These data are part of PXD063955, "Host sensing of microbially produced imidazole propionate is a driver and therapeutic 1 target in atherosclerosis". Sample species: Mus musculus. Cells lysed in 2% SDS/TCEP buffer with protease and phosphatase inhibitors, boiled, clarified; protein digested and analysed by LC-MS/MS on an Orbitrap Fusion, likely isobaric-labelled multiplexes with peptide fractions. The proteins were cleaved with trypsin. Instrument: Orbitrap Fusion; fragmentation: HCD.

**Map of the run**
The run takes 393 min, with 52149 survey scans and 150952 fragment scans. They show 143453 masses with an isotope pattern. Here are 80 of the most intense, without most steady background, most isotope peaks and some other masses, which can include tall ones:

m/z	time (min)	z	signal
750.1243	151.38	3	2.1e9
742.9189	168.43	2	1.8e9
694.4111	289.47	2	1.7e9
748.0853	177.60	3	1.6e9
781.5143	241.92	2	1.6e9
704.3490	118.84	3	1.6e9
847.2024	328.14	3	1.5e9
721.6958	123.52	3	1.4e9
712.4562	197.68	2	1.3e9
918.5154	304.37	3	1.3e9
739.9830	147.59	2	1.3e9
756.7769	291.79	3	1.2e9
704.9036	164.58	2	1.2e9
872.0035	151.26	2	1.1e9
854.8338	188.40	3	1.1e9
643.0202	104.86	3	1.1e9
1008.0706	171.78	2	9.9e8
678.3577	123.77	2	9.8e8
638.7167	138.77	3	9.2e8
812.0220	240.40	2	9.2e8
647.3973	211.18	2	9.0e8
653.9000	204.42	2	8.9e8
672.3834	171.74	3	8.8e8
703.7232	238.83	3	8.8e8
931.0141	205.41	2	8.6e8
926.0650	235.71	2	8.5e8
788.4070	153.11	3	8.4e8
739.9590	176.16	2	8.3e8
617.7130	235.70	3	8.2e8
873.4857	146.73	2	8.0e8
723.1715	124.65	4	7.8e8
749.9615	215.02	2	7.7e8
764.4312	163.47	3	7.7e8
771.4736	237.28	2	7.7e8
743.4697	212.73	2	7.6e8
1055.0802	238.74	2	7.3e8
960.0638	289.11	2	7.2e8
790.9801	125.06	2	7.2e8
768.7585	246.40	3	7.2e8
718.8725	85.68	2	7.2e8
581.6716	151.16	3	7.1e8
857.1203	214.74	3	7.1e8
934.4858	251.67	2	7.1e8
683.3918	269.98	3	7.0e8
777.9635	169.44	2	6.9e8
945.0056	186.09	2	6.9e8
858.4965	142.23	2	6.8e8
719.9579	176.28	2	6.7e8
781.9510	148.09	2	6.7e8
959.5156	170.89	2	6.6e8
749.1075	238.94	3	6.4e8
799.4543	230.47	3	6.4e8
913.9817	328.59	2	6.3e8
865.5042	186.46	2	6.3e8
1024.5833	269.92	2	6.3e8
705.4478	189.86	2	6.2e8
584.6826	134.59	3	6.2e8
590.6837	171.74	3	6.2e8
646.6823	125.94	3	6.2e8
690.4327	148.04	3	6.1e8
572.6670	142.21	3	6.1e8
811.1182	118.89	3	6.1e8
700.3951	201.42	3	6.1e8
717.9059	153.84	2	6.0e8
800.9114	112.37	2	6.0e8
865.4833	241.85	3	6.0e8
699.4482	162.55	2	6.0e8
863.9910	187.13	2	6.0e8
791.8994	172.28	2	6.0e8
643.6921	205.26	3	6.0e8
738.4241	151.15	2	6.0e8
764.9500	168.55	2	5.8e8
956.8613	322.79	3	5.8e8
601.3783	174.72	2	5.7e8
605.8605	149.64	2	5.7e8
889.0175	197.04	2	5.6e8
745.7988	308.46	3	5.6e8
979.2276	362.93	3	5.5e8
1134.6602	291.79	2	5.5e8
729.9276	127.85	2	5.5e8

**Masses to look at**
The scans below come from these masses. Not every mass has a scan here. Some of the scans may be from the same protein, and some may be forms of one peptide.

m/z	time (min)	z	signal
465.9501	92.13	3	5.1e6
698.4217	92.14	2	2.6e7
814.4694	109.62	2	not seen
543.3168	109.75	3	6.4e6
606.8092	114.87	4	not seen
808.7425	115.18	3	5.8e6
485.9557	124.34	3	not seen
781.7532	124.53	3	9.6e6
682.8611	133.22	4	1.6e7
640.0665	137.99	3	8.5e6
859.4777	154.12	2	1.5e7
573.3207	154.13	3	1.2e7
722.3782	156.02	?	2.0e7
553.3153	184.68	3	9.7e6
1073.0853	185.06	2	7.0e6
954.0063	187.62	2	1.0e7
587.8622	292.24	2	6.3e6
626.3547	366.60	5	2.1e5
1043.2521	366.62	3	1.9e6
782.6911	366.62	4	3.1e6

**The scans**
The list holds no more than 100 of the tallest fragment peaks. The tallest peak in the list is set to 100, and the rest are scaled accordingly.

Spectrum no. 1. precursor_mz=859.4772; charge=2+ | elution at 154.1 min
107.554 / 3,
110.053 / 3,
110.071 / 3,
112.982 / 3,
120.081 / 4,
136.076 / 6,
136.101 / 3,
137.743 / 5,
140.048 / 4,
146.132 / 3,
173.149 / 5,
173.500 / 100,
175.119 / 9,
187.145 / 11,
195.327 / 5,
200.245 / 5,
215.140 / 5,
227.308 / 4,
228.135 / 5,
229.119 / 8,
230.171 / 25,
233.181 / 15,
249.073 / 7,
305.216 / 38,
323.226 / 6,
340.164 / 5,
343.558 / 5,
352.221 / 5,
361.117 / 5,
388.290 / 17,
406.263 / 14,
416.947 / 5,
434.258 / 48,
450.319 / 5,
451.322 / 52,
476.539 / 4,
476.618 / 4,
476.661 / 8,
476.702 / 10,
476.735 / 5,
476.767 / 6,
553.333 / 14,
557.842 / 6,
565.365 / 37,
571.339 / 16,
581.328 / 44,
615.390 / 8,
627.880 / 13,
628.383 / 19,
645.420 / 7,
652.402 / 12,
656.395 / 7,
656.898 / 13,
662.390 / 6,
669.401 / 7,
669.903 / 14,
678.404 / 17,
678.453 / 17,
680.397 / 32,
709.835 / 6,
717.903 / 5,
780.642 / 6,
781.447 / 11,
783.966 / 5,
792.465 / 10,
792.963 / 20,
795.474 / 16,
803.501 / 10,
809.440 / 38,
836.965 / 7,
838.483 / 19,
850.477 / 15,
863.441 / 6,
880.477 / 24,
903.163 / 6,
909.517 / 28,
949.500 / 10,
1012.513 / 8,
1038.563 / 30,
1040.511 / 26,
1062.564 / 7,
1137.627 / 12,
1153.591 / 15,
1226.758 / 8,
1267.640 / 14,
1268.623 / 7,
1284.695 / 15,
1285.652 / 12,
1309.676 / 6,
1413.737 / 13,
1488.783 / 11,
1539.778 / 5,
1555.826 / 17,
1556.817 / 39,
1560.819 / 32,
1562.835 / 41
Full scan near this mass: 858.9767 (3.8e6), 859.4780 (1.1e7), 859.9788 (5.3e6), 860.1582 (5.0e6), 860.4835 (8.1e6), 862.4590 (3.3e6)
Top hit: [TMTpro]-EFVEAC[Carbamidomethyl]LNK[TMTpro] (high, 99%)
From: Serine/threonine-protein kinase 24 (Stk24, Q99KH8) (or a close relative)
Peaks accounted for:
- 120.081: imm. F
- 305.216: tag ion
- 361.117: internal EAC[Carbamidomethyl]
- 406.263: a1
- 434.258: b1
- 451.322: y1
- 553.333: a2
- 565.365: y2
- 581.328: b2
- 652.402: a3
- 662.390: b3-H2O
- 678.453: y3
- 680.397: b3
- 781.447: a4
- 809.440: b4
- 838.483: y4
- 850.477: parent-H2O(2+)
- 880.477: b5
- 909.517: y5
- 1012.513: a6
- 1038.563: y6
- 1040.511: b6
- 1137.627: y7
- 1153.591: b7
- 1267.640: b8
- 1284.695: y8

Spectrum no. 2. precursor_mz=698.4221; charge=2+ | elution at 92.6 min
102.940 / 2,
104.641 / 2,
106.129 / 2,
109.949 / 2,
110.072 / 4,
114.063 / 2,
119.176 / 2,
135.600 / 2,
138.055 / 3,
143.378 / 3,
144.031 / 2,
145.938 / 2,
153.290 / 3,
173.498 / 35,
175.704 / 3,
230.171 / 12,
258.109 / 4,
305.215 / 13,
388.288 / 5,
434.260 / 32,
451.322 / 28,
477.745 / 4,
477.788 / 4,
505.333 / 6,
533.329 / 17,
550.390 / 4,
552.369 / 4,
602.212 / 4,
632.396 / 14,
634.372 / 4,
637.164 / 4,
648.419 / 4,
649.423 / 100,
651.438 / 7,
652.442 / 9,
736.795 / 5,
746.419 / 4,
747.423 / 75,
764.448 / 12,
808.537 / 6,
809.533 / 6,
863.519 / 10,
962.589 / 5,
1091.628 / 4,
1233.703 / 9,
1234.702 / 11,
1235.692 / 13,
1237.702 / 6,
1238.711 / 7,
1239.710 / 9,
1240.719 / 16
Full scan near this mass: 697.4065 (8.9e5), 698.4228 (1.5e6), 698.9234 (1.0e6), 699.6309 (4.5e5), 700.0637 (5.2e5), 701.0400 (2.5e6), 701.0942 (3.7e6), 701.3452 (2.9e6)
Top hit: [TMTpro]-EVVDPTK[TMTpro] (high, 99%)
From: Alpha-2-HS-glycoprotein (AHSG, P12763, Bos taurus), a common contaminant
Peaks accounted for:
- 305.215: tag ion
- 434.260: b1
- 451.322: y1
- 505.333: a2
- 533.329: b2
- 552.369: y2
- 632.396: b3
- 649.423: y3
- 747.423: b4
- 764.448: y4
- 863.519: y5
- 962.589: y6

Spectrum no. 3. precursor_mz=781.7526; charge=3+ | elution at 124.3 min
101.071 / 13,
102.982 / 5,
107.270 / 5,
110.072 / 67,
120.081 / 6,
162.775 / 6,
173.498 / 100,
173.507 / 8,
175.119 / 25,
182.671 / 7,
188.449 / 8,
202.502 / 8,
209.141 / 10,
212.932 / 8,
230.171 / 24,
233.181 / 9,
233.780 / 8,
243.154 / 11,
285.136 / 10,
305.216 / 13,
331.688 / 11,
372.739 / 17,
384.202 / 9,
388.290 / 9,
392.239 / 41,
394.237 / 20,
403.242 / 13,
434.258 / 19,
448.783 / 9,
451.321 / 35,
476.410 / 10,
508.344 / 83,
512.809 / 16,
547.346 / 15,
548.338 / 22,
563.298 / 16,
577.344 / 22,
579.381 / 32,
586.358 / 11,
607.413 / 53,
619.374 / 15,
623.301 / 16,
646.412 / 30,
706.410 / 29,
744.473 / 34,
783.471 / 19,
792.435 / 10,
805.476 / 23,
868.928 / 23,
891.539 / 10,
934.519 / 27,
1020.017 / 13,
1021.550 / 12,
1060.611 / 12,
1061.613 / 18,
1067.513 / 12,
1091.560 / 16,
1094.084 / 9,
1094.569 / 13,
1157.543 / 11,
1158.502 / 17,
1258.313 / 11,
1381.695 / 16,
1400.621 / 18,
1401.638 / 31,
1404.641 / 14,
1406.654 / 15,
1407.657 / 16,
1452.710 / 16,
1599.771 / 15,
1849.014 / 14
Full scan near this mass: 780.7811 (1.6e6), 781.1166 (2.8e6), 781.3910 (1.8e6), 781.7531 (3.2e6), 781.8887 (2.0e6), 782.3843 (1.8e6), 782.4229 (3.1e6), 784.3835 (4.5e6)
Top hit: [TMTpro]-SGVASVESSSGEAFHVGK[TMTpro] (high, 99%)
From: Alpha-2-HS-glycoprotein (AHSG, P12763, Bos taurus), a common contaminant
Peaks accounted for:
- 110.072: imm. H
- 120.081: imm. F
- 285.136: internal FH
- 305.216: tag ion
- 372.739: y4(2+)
- 384.202: internal FHV
- 451.321: y1
- 508.344: y2
- 548.338: b3
- 607.413: y3
- 619.374: b4
- 706.410: b5
- 744.473: y4
- 805.476: b6
- 868.928: b15(2+)
- 891.539: y5
- 934.519: b7
- 1021.550: b8
- 1381.695: b12
- 1452.710: b13
- 1599.771: b14

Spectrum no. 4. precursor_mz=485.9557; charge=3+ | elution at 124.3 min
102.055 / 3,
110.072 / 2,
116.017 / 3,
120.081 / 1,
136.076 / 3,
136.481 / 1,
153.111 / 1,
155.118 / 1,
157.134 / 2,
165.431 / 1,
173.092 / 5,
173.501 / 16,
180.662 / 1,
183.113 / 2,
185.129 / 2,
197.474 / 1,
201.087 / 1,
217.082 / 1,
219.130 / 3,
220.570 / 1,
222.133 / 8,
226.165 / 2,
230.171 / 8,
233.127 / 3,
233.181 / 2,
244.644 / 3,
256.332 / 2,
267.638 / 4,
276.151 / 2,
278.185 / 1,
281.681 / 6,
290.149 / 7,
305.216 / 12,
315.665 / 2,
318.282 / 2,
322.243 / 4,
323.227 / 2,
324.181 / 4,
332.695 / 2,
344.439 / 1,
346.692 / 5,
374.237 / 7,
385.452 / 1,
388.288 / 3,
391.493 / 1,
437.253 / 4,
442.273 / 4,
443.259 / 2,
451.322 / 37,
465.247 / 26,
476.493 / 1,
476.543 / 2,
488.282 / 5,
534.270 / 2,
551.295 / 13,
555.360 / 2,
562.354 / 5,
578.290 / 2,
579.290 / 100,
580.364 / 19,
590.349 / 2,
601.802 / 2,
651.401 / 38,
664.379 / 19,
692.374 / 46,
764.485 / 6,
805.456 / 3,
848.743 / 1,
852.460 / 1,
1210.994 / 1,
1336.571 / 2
Top hit: [TMTpro]-C[Carbamidomethyl]NLLAEK[TMTpro] (high, 99%)
From: Alpha-2-HS-glycoprotein (AHSG, P12763, Bos taurus), a common contaminant
Peaks accounted for:
- 102.055: imm. E
- 157.134: internal LA-CO
- 173.092: internal AE-CO
- 185.129: internal LA
- 201.087: internal AE
- 226.165: y1(2+)
- 281.681: y2-H2O(2+)
- 305.216: tag ion
- 374.237: y4-NH3(2+)
- 437.253: a1
- 451.322: y1
- 465.247: b1
- 551.295: a2
- 562.354: y2-H2O
- 579.290: b2
- 580.364: y2
- 651.401: y3
- 664.379: a3
- 692.374: b3
- 764.485: y4
- 805.456: b4

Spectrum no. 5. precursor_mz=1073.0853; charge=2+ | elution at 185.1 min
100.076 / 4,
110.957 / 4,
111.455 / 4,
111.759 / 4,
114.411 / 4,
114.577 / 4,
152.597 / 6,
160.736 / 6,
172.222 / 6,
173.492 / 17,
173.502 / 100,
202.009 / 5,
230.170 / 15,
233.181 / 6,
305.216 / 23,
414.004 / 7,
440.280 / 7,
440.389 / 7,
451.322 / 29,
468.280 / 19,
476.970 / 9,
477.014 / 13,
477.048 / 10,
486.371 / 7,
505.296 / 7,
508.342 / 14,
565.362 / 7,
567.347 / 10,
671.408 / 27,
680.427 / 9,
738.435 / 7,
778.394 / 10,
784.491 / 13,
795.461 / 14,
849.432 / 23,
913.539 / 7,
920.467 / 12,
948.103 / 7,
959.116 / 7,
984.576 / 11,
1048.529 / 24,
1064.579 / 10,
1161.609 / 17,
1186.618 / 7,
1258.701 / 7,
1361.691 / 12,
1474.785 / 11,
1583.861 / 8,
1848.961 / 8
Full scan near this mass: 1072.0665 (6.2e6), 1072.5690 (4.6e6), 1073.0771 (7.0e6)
Top hit: [TMTpro]-AEGSEAAQLAEIYGK[TMTpro] (high, 99%)
From: ATP-binding cassette sub-family F member 3 (Abcf3, Q8K268)
Peaks accounted for:
- 305.216: tag ion
- 451.322: y1
- 505.296: b2
- 508.342: y2
- 671.408: y3
- 778.394: b5
- 784.491: y4
- 849.432: b6
- 913.539: y5
- 920.467: b7
- 984.576: y6
- 1048.529: b8
- 1064.579: parent-NH3(2+)
- 1161.609: b9
- 1361.691: b11
- 1474.785: b12
- 1583.861: y12

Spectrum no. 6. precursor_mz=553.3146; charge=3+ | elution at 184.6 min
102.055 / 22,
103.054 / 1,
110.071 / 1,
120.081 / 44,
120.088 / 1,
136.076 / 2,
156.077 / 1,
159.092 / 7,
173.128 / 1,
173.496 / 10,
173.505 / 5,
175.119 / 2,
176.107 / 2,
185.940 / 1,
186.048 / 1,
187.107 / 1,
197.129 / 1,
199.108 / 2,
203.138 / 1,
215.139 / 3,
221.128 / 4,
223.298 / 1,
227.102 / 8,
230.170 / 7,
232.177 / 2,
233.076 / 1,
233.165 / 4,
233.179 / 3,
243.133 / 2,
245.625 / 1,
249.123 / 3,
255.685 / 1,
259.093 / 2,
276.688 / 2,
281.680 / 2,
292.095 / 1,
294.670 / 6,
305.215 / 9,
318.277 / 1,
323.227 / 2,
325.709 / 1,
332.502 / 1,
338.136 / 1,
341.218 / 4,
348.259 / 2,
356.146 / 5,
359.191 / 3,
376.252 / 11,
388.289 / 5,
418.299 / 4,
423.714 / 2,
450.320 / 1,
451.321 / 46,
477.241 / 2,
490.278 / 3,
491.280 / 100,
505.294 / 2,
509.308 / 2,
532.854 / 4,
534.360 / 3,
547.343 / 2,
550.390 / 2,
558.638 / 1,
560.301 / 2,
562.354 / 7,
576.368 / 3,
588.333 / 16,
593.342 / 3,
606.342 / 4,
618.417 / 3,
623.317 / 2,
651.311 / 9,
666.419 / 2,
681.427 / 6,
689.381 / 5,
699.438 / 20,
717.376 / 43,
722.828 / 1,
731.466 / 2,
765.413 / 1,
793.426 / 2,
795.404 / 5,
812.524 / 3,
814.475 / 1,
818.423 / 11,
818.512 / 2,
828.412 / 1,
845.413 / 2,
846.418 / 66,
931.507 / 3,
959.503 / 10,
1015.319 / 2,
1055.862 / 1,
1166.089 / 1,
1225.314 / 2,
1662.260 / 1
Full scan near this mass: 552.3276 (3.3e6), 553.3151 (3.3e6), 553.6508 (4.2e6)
Top hit: [TMTpro]-ADPEELFTK[TMTpro] (high, 99%)
From: Serine/threonine-protein kinase 24 (Stk24, Q99KH8) (or a close relative)
Peaks accounted for:
- 102.055: imm. E
- 120.081: imm. F
- 199.108: internal PE-CO
- 215.139: internal EL-CO
- 221.128: internal FT-CO
- 227.102: internal PE
- 243.133: internal EL
- 249.123: internal FT
- 259.093: internal EE
- 276.688: y2(2+)
- 305.215: tag ion
- 338.136: internal PEE-H2O
- 341.218: y3-H2O(2+)
- 348.259: a1
- 356.146: internal PEE
- 376.252: b1
- 451.321: y1
- 491.280: b2
- 534.360: y2-H2O
- 588.333: b3
- 681.427: y3-H2O
- 689.381: a4
- 699.438: y3
- 717.376: b4
- 812.524: y4
- 818.423: a5
- 828.412: b5-H2O
- 846.418: b5
- 931.507: a6
- 959.503: b6

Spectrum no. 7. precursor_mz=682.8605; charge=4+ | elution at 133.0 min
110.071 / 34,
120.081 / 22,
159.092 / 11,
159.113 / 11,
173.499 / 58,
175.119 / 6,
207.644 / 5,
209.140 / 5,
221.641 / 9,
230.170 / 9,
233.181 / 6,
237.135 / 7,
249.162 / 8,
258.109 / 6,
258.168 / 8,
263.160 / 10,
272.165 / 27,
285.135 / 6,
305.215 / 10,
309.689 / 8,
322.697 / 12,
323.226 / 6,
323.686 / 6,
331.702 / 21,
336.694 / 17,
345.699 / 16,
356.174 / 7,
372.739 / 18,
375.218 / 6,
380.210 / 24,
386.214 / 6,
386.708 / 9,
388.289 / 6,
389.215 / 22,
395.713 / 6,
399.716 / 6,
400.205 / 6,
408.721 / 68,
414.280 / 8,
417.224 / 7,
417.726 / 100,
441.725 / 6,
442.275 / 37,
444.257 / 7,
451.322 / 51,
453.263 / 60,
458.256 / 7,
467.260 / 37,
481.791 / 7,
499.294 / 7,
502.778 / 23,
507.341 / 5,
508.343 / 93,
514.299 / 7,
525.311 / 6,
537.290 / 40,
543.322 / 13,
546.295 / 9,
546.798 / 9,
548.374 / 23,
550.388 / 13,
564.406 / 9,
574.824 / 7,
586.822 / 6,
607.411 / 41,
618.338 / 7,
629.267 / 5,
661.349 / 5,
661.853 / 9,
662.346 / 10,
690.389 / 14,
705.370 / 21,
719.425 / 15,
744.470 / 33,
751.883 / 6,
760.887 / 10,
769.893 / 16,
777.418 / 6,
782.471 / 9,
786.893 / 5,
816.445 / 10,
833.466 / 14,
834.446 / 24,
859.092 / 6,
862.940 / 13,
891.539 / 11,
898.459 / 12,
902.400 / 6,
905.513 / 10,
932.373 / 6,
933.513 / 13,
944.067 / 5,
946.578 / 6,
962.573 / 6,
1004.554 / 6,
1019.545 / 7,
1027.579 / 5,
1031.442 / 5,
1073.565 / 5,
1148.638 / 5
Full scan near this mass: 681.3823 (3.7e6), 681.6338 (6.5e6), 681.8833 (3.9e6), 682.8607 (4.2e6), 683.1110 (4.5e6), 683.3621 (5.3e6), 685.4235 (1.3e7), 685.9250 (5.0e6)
Relative to scan 3, this peptide measures about 385.18 Da heavier. Shared peaks include scan 3's y1, y2, y3, y4, y4(2+) and y5. Moved by the same mass: scan 3's b3 to 933.513 (b6 here), b4 to 1004.554 (b7 here).
Top hit: [TMTpro]-HTFSGVASVESSSGEAFHVGK[TMTpro] (high, 99%)
From: Alpha-2-HS-glycoprotein (AHSG, P12763, Bos taurus), a common contaminant
Peaks accounted for:
- 110.071: imm. H
- 120.081: imm. F
- 209.140: internal HV-CO
- 221.641: b1(2+)
- 237.135: internal HV
- 258.109: internal GEA
- 263.160: b2-H2O(2+)
- 272.165: b2(2+)
- 285.135: internal FH
- 305.215: tag ion
- 336.694: b3-H2O(2+)
- 345.699: b3(2+)
- 356.174: internal AFH
- 372.739: y4(2+)
- 380.210: b4-H2O(2+)
- 389.215: b4(2+)
- 408.721: b5-H2O(2+)
- 414.280: a1
- 417.726: b5(2+)
- 442.275: b1
- 451.322: y1
- 458.256: b6-H2O(2+)
- 467.260: b6(2+)
- 481.791: y6(2+)
- 502.778: b7(2+)
- 508.343: y2
- 525.311: b2-H2O
- 537.290: b8-H2O(2+)
- 543.322: b2
- 546.295: b8(2+)
- 546.798: b8(2+) isotope
- 574.824: y8(2+)
- 586.822: b9-H2O(2+)
- 607.411: y3
- 618.338: y9(2+)
- 661.853: y10(2+)
- 690.389: b3
- 705.370: y11(2+)
- 744.470: y4
- 760.887: y12-H2O(2+)
- 769.893: y12(2+)
- 777.418: b4
- 834.446: b5
- 862.940: y14(2+)
- 891.539: y5
- 898.459: y15(2+)
- 905.513: a6
- 933.513: b6
- 962.573: y6
- 1004.554: b7
- 1073.565: b8-H2O
- 1148.638: y8

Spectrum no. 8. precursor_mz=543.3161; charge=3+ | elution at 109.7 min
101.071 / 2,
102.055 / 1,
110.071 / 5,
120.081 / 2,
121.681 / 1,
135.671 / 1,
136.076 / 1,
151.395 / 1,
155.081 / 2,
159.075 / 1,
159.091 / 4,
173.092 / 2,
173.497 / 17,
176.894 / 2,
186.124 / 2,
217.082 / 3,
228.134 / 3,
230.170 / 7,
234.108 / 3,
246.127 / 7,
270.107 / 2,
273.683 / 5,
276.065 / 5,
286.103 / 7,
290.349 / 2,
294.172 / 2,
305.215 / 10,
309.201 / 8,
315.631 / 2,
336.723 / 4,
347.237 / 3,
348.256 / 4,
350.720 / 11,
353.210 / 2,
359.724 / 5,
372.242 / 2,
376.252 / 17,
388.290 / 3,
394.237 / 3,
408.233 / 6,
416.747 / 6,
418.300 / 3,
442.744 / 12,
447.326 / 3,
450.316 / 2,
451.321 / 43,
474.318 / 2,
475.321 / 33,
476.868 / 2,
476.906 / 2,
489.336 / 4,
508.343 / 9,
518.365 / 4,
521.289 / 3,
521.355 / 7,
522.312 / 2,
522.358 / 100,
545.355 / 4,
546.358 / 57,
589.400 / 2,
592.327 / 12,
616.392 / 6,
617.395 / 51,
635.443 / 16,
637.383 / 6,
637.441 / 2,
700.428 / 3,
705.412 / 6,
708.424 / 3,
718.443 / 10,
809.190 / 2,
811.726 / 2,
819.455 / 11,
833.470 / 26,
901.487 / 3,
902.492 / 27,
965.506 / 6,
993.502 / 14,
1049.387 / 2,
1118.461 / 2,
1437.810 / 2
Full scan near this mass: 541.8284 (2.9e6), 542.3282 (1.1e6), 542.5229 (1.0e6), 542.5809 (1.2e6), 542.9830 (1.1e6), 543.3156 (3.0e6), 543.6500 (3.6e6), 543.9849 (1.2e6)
Top hit: [TMTpro]-AVAATDC[Carbamidomethyl]IAK[TMTpro] (high, 99%)
From: Alpha-2-HS-glycoprotein (AHSG, P12763, Bos taurus), a common contaminant
Peaks accounted for:
- 155.081: internal AT-H2O
- 173.092: internal AT
- 217.082: internal TD
- 276.065: internal DC[Carbamidomethyl]
- 305.215: tag ion
- 348.256: a1
- 376.252: b1
- 447.326: a2
- 451.321: y1
- 475.321: b2
- 518.365: a3
- 522.358: y2
- 546.358: b3
- 589.400: a4
- 617.395: b4
- 635.443: y3
- 700.428: b5-H2O
- 718.443: b5
- 833.470: b6
- 965.506: a7
- 993.502: b7

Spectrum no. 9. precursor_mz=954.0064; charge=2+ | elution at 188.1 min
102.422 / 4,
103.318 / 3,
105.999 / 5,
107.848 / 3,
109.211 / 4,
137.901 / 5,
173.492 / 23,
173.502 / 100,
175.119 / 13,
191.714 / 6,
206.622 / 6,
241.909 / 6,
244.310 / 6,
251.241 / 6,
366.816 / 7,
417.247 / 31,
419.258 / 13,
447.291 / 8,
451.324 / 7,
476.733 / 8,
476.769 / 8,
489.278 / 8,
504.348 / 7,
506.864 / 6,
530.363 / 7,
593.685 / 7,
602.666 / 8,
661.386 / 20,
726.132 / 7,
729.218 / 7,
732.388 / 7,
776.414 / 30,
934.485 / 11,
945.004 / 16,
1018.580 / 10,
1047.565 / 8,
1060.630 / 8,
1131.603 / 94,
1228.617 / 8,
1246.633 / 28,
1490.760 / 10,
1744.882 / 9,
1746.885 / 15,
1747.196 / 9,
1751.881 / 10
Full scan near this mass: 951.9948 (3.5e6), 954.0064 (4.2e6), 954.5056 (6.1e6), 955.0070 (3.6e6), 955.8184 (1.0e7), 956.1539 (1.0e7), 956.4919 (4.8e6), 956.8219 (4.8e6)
Top hit: [TMTpro]-NLEN[Deamidated]GTLQLSDLER (high, 99%)
From: Serine/threonine-protein kinase 24 (Stk24, Q99KH8)
Peaks accounted for:
- 175.119: y1
- 417.247: y3
- 419.258: b1
- 504.348: a2
- 661.386: b3
- 732.388: y6
- 776.414: b4
- 934.485: b6
- 945.004: parent-H2O(2+)
- 1047.565: b7
- 1131.603: y10
- 1228.617: y11-H2O
- 1246.633: y11
- 1490.760: b11

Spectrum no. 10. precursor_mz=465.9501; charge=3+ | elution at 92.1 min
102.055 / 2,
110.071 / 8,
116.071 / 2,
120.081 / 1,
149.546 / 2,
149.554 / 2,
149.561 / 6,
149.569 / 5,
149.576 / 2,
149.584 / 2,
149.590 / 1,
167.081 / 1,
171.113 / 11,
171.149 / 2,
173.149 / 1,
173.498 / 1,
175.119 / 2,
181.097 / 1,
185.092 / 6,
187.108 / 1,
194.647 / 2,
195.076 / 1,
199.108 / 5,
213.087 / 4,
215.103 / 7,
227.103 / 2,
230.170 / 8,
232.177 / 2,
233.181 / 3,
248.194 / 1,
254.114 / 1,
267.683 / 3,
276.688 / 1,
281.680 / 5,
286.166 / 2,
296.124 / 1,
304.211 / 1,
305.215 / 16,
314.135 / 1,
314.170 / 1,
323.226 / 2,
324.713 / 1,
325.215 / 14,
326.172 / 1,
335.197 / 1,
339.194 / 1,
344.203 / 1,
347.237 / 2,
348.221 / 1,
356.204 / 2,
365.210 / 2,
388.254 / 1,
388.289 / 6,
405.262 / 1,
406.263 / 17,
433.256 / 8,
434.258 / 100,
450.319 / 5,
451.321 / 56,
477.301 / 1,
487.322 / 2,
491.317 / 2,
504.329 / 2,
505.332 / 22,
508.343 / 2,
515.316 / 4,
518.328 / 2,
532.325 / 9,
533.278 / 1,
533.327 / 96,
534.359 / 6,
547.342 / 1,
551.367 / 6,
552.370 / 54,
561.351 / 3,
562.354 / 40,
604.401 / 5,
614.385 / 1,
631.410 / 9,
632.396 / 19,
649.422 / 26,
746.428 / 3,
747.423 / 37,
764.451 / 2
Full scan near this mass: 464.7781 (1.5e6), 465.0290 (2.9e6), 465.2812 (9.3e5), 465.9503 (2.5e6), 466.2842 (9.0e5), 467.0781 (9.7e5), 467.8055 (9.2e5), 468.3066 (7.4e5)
The same neutral mass as scan 2, at another charge and at about the same time. Shared peaks include scan 2's b1, b2, b3, b4, y1, y2, y3 and y4.
Top hit: [TMTpro]-EVVDPTK[TMTpro] (high, 99%)
From: Alpha-2-HS-glycoprotein (AHSG, P12763, Bos taurus), a common contaminant
Peaks accounted for:
- 102.055: imm. E
- 171.113: internal PT-CO
- 181.097: internal PT-H2O
- 185.092: internal DP-CO
- 187.108: internal VD-CO
- 199.108: internal PT
- 213.087: internal DP
- 215.103: internal VD
- 267.683: y2-H2O(2+)
- 276.688: y2(2+)
- 296.124: internal DPT-H2O
- 305.215: tag ion
- 314.135: internal DPT
- 314.170: internal VVD
- 325.215: y3(2+)
- 406.263: a1
- 434.258: b1
- 451.321: y1
- 505.332: a2
- 515.316: b2-H2O
- 533.327: b2
- 534.359: y2-H2O
- 552.370: y2
- 604.401: a3
- 614.385: b3-H2O
- 631.410: y3-H2O
- 632.396: b3
- 649.422: y3
- 747.423: b4
- 764.451: y4

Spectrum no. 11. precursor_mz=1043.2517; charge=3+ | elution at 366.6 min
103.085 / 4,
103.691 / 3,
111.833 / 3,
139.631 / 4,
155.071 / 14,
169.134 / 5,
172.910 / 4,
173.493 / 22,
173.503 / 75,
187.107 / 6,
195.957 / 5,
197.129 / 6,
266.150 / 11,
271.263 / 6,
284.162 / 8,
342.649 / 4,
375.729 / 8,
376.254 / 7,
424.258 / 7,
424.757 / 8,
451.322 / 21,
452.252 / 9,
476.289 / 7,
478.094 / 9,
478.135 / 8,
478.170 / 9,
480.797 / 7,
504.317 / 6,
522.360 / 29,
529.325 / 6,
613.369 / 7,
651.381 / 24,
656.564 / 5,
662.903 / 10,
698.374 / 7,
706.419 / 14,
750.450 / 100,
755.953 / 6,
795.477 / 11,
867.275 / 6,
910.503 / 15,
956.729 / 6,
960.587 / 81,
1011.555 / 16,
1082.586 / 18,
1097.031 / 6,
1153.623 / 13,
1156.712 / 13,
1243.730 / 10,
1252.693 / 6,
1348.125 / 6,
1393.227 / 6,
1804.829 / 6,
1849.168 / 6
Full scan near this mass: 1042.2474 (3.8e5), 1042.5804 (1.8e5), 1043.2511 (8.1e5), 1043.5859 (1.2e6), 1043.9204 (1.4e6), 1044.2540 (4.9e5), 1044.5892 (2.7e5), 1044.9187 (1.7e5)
Relative to scan 8, the neutral mass is about 1499.81 Da heavier. Shared peaks include that scan's b1, y1 and y2.
Top hit: [TMTpro]-AQFVPLPVSVSVEFAVAATDC[Carbamidomethyl]IAK[TMTpro] (high, 99%)
From: Alpha-2-HS-glycoprotein (AHSG, P12763, Bos taurus), a common contaminant
Peaks accounted for:
- 169.134: internal VP-CO
- 187.107: internal VS
- 197.129: internal VP
- 266.150: internal PVS-H2O
- 284.162: internal PVS
- 376.254: b1
- 451.322: y1
- 504.317: b2
- 522.360: y2
- 651.381: b3
- 750.450: b4
- 795.477: y4
- 910.503: y5
- 960.587: b6
- 1011.555: y6
- 1082.586: y7
- 1153.623: y8
- 1156.712: b8
- 1252.693: y9

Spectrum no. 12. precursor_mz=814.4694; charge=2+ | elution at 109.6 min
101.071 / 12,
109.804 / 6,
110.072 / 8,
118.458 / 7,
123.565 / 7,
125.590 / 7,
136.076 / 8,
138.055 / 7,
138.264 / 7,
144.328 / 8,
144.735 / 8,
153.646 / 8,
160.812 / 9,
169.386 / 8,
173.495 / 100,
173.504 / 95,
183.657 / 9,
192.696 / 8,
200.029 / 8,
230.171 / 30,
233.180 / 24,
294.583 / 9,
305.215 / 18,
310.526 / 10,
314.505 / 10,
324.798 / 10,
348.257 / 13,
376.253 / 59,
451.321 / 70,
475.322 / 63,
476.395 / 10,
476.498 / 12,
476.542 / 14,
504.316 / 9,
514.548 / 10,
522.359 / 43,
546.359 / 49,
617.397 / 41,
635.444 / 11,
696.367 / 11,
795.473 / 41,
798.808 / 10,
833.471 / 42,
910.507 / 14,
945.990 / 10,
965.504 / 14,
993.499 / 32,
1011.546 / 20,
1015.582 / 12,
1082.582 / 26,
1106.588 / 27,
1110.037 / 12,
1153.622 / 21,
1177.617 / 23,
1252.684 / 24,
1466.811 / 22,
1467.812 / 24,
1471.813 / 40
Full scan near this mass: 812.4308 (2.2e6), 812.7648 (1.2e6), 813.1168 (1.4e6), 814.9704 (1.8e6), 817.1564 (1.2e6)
The same neutral mass as scan 8, at another charge and at about the same time. The peaks in common include that scan's b2, b3, b4, b6, b7, y1, y2 and y3.
Top hit: [TMTpro]-AVAATDC[Carbamidomethyl]IAK[TMTpro] (high, 99%)
From: Alpha-2-HS-glycoprotein (AHSG, P12763, Bos taurus), a common contaminant
Peaks accounted for:
- 305.215: tag ion
- 348.257: a1
- 376.253: b1
- 451.321: y1
- 475.322: b2
- 522.359: y2
- 546.359: b3
- 617.397: b4
- 635.444: y3
- 795.473: y4
- 833.471: b6
- 910.507: y5
- 965.504: a7
- 993.499: b7
- 1011.546: y6
- 1082.582: y7
- 1106.588: b8
- 1153.622: y8
- 1177.617: b9
- 1252.684: y9

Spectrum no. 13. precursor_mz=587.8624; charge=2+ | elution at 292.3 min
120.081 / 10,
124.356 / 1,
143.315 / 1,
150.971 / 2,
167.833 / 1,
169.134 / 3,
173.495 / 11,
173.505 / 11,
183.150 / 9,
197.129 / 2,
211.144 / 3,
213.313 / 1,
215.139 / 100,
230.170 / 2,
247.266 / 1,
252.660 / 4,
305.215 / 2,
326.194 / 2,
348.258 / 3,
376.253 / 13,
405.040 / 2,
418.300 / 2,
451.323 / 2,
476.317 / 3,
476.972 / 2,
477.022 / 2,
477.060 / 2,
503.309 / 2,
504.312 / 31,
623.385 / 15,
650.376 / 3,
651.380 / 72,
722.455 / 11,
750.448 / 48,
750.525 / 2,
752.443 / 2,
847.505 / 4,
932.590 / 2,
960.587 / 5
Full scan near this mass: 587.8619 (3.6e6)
Against scan 11, the neutral mass is about 1953.02 Da lighter. The peaks in common include that scan's b1, b2, b3, b4 and b6.
Top hit: [TMTpro]-AQFVPLPV (high, 99%)
From: Alpha-2-HS-glycoprotein (AHSG, P12763, Bos taurus), a common contaminant
Peaks accounted for:
- 120.081: imm. F
- 183.150: internal PL-CO
- 197.129: y2-H2O
- 211.144: internal PL
- 215.139: y2
- 305.215: tag ion
- 348.258: a1
- 376.253: b1
- 476.317: a2
- 504.312: b2
- 623.385: a3
- 651.380: b3
- 722.455: a4
- 750.448: b4
- 847.505: b5
- 932.590: a6
- 960.587: b6

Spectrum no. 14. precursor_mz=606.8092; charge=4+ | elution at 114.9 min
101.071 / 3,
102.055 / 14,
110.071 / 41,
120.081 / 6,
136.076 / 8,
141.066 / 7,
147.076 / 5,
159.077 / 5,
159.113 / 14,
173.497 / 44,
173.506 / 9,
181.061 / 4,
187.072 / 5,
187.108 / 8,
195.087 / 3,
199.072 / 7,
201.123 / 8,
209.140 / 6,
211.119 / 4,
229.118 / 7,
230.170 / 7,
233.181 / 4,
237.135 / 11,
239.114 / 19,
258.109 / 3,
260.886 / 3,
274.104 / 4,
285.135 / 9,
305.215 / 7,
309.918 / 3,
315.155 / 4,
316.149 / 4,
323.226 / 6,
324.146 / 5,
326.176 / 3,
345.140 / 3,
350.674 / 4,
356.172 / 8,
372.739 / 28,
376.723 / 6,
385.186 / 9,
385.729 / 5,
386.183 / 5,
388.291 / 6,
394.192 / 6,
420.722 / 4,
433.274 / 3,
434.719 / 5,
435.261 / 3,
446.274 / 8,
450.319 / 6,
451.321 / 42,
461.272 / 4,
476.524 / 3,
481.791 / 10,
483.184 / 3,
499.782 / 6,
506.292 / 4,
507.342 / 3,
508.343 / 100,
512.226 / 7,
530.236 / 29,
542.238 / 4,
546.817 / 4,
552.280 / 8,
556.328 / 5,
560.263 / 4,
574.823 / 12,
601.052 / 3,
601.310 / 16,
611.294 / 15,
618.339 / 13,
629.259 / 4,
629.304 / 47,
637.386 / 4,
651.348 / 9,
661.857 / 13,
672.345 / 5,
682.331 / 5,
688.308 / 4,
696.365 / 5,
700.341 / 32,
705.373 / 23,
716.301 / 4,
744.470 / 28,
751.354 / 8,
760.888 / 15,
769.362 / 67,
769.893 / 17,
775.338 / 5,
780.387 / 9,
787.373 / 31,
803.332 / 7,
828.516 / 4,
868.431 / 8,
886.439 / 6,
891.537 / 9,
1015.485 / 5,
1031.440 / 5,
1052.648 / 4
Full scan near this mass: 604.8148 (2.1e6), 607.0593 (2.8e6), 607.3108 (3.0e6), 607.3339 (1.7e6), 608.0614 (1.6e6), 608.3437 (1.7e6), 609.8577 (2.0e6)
Against scan 7, this peptide measures about 304.21 Da lighter. Shared peaks include scan 7's y4(2+), y5, y6(2+), y8(2+), y9(2+), y10(2+), y11(2+) and y12(2+). Moved by the same mass, divided by the ion's charge: that scan's b2 to 239.114, b3 to 386.183, b5 to 530.236, b6 to 629.304, b6(2+) to 315.155.
Top hit: HTFSGVASVESSSGEAFHVGK[TMTpro] (high, 99%)
From: Alpha-2-HS-glycoprotein (AHSG, P12763, Bos taurus), a common contaminant
Peaks accounted for:
- 102.055: imm. E
- 110.071: imm. H
- 120.081: imm. F
- 141.066: internal AS-H2O
- 159.077: internal AS
- 159.113: internal SV-CO
- 187.072: internal GE
- 187.108: internal SV
- 201.123: internal VE-CO
- 209.140: internal HV-CO
- 211.119: a2
- 229.118: internal VE
- 237.135: internal HV
- 239.114: b2
- 258.109: internal GEA
- 274.104: internal SGE
- 285.135: internal FH
- 305.215: tag ion
- 315.155: b6(2+)
- 316.149: internal SVE
- 345.140: internal SGEA
- 350.674: b7(2+)
- 356.172: internal AFH
- 372.739: y4(2+)
- 385.186: b8-H2O(2+)
- 386.183: b3
- 394.192: b8(2+)
- 434.719: b9-H2O(2+)
- 446.274: y5(2+)
- 451.321: y1
- 481.791: y6(2+)
- 508.343: y2
- 512.226: b5-H2O
- 530.236: b5
- 574.823: y8(2+)
- 601.310: a6
- 611.294: b6-H2O
- 618.339: y9(2+)
- 629.304: b6
- 661.857: y10(2+)
- 672.345: a7
- 682.331: b7-H2O
- 696.365: y11-H2O(2+)
- 700.341: b7
- 705.373: y11(2+)
- 744.470: y4
- 760.888: y12-H2O(2+)
- 769.362: b8-H2O
- 769.893: y12(2+)
- 787.373: b8
- 868.431: b9-H2O
- 886.439: b9
- 891.537: y5
- 1015.485: b10

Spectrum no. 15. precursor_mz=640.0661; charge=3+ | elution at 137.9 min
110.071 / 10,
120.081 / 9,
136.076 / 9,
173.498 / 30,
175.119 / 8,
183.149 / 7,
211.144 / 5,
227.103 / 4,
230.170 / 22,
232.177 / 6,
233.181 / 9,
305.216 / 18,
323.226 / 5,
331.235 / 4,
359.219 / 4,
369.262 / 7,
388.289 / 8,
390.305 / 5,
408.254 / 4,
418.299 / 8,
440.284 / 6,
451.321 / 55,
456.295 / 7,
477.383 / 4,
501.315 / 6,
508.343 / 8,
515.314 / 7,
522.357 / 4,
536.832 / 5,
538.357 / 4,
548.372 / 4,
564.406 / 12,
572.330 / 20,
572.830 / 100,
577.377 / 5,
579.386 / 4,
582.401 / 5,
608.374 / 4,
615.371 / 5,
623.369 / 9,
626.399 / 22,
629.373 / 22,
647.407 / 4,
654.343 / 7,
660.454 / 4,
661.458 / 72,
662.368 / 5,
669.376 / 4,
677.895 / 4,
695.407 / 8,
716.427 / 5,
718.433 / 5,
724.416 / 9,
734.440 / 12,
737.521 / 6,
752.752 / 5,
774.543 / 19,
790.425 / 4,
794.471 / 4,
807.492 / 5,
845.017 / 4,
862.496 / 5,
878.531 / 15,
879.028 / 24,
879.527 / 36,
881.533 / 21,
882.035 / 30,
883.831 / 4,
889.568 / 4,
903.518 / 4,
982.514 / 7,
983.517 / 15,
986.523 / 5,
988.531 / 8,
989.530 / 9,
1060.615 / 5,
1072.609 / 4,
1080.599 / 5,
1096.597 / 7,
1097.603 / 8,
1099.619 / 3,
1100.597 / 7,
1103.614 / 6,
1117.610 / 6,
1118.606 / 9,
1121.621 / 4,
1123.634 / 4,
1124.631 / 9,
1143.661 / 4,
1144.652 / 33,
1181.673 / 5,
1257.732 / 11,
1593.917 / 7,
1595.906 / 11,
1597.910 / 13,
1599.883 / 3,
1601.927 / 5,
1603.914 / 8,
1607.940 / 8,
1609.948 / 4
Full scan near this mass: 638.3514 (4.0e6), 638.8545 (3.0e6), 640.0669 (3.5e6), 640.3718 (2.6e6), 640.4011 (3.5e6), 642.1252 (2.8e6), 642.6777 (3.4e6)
Top hit: [TMTpro]-K[TMTpro]YDEIPLK[TMTpro] (medium, 65%); [TMTpro]-K[TMTpro]YDEPILK[TMTpro] (very low, 10%); none of these (very low, 25%)
Fragments explained for the first candidate:
- 136.076: imm. Y
- 305.216: tag ion
- 331.235: y3(2+)
- 369.262: b1(2+)
- 451.321: y1
- 564.406: y2
- 572.830: b4(2+)
- 629.373: b5(2+)
- 661.458: y3
- 677.895: b6(2+)
- 734.440: b7(2+)
- 737.521: b1
- 774.543: y4
- 1144.652: b4
- 1181.673: y7
- 1257.732: b5

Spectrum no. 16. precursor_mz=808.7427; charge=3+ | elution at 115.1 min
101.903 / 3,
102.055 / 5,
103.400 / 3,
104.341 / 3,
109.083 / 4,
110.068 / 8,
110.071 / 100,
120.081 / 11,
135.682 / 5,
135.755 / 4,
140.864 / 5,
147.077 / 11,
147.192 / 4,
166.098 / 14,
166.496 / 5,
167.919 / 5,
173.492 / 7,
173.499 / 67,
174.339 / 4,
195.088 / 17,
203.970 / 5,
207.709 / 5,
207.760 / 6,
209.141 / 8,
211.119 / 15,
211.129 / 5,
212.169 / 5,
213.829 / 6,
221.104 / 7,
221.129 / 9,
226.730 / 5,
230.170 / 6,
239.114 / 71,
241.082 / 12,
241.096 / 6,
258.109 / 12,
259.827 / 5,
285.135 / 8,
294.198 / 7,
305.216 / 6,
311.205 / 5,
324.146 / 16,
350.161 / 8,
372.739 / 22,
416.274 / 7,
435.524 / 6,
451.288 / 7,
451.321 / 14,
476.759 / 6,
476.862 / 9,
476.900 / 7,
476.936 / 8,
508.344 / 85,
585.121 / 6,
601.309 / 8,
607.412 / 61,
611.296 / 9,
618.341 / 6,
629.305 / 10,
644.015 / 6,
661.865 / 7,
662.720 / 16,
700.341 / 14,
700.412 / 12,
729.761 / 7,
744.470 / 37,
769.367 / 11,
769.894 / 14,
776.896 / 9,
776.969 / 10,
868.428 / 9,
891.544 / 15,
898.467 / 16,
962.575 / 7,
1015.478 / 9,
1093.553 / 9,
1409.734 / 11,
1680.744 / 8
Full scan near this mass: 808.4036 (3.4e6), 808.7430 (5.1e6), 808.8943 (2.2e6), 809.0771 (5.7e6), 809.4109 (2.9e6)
Same neutral mass as scan 14, in a different charge state and at about the same time. Recurring here: scan 14's y1, y2, y4, y4(2+), y5, y9(2+), y10(2+) and y12(2+).
Top hit: HTFSGVASVESSSGEAFHVGK[TMTpro] (high, 99%)
From: Alpha-2-HS-glycoprotein (AHSG, P12763, Bos taurus), a common contaminant
Peaks accounted for:
- 102.055: imm. E
- 110.071: imm. H
- 120.081: imm. F
- 211.119: a2
- 221.104: b2-H2O
- 239.114: b2
- 258.109: internal GEA
- 285.135: internal FH
- 305.216: tag ion
- 372.739: y4(2+)
- 451.321: y1
- 508.344: y2
- 601.309: a6
- 607.412: y3
- 611.296: b6-H2O
- 618.341: y9(2+)
- 629.305: b6
- 661.865: y10(2+)
- 700.341: b7
- 744.470: y4
- 769.367: b8-H2O
- 769.894: y12(2+)
- 868.428: b9-H2O
- 891.544: y5
- 898.467: y15(2+)
- 962.575: y6
- 1015.478: b10
- 1093.553: y19(2+)
- 1409.734: y11
- 1680.744: b17

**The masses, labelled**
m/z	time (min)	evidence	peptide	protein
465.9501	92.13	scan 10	[TMTpro]-EVVDPTK[TMTpro]	AHSG of Bos taurus, a contaminant
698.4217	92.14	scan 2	[TMTpro]-EVVDPTK[TMTpro]	AHSG of Bos taurus, a contaminant
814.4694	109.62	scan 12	[TMTpro]-AVAATDC[Carbamidomethyl]IAK[TMTpro]	AHSG of Bos taurus, a contaminant
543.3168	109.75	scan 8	[TMTpro]-AVAATDC[Carbamidomethyl]IAK[TMTpro]	AHSG of Bos taurus, a contaminant
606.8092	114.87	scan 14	HTFSGVASVESSSGEAFHVGK[TMTpro]	AHSG of Bos taurus, a contaminant
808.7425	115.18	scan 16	HTFSGVASVESSSGEAFHVGK[TMTpro]	AHSG of Bos taurus, a contaminant
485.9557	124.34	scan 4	[TMTpro]-C[Carbamidomethyl]NLLAEK[TMTpro]	AHSG of Bos taurus, a contaminant
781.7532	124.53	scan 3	[TMTpro]-SGVASVESSSGEAFHVGK[TMTpro]	AHSG of Bos taurus, a contaminant
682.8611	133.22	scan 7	[TMTpro]-HTFSGVASVESSSGEAFHVGK[TMTpro]	AHSG of Bos taurus, a contaminant
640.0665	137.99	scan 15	[TMTpro]-K[TMTpro]YDEIPLK[TMTpro] (uncertain)	-
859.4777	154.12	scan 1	[TMTpro]-EFVEAC[Carbamidomethyl]LNK[TMTpro]	Stk24 (or a close relative)
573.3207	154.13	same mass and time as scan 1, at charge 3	[TMTpro]-EFVEAC[Carbamidomethyl]LNK[TMTpro]	Stk24 (or a close relative)
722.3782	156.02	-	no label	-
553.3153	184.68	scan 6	[TMTpro]-ADPEELFTK[TMTpro]	Stk24 (or a close relative)
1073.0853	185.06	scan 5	[TMTpro]-AEGSEAAQLAEIYGK[TMTpro]	Abcf3
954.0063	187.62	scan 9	[TMTpro]-NLEN[Deamidated]GTLQLSDLER	Stk24
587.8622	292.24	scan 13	[TMTpro]-AQFVPLPV	AHSG of Bos taurus, a contaminant
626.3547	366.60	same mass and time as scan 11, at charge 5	[TMTpro]-AQFVPLPVSVSVEFAVAATDC[Carbamidomethyl]IAK[TMTpro]	AHSG of Bos taurus, a contaminant
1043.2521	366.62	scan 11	[TMTpro]-AQFVPLPVSVSVEFAVAATDC[Carbamidomethyl]IAK[TMTpro]	AHSG of Bos taurus, a contaminant
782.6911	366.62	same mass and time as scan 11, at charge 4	[TMTpro]-AQFVPLPVSVSVEFAVAATDC[Carbamidomethyl]IAK[TMTpro]	AHSG of Bos taurus, a contaminant

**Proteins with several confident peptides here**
- Scans 1, 6 and 9: 3 peptides of Serine/threonine-protein kinase 24 (Stk24, Q99KH8). These scans cover residues 18-26, 249-257 and 336-349 of its 431 residues. 2 of the peptides could also come from a close relative.
- Scans 2, 3, 4, 7, 8, 10, 11, 12, 13, 14 and 16: 7 peptides of Alpha-2-HS-glycoprotein (AHSG, P12763, Bos taurus), a common contaminant. These scans cover residues 188-225 and 313-333 of its 359 residues.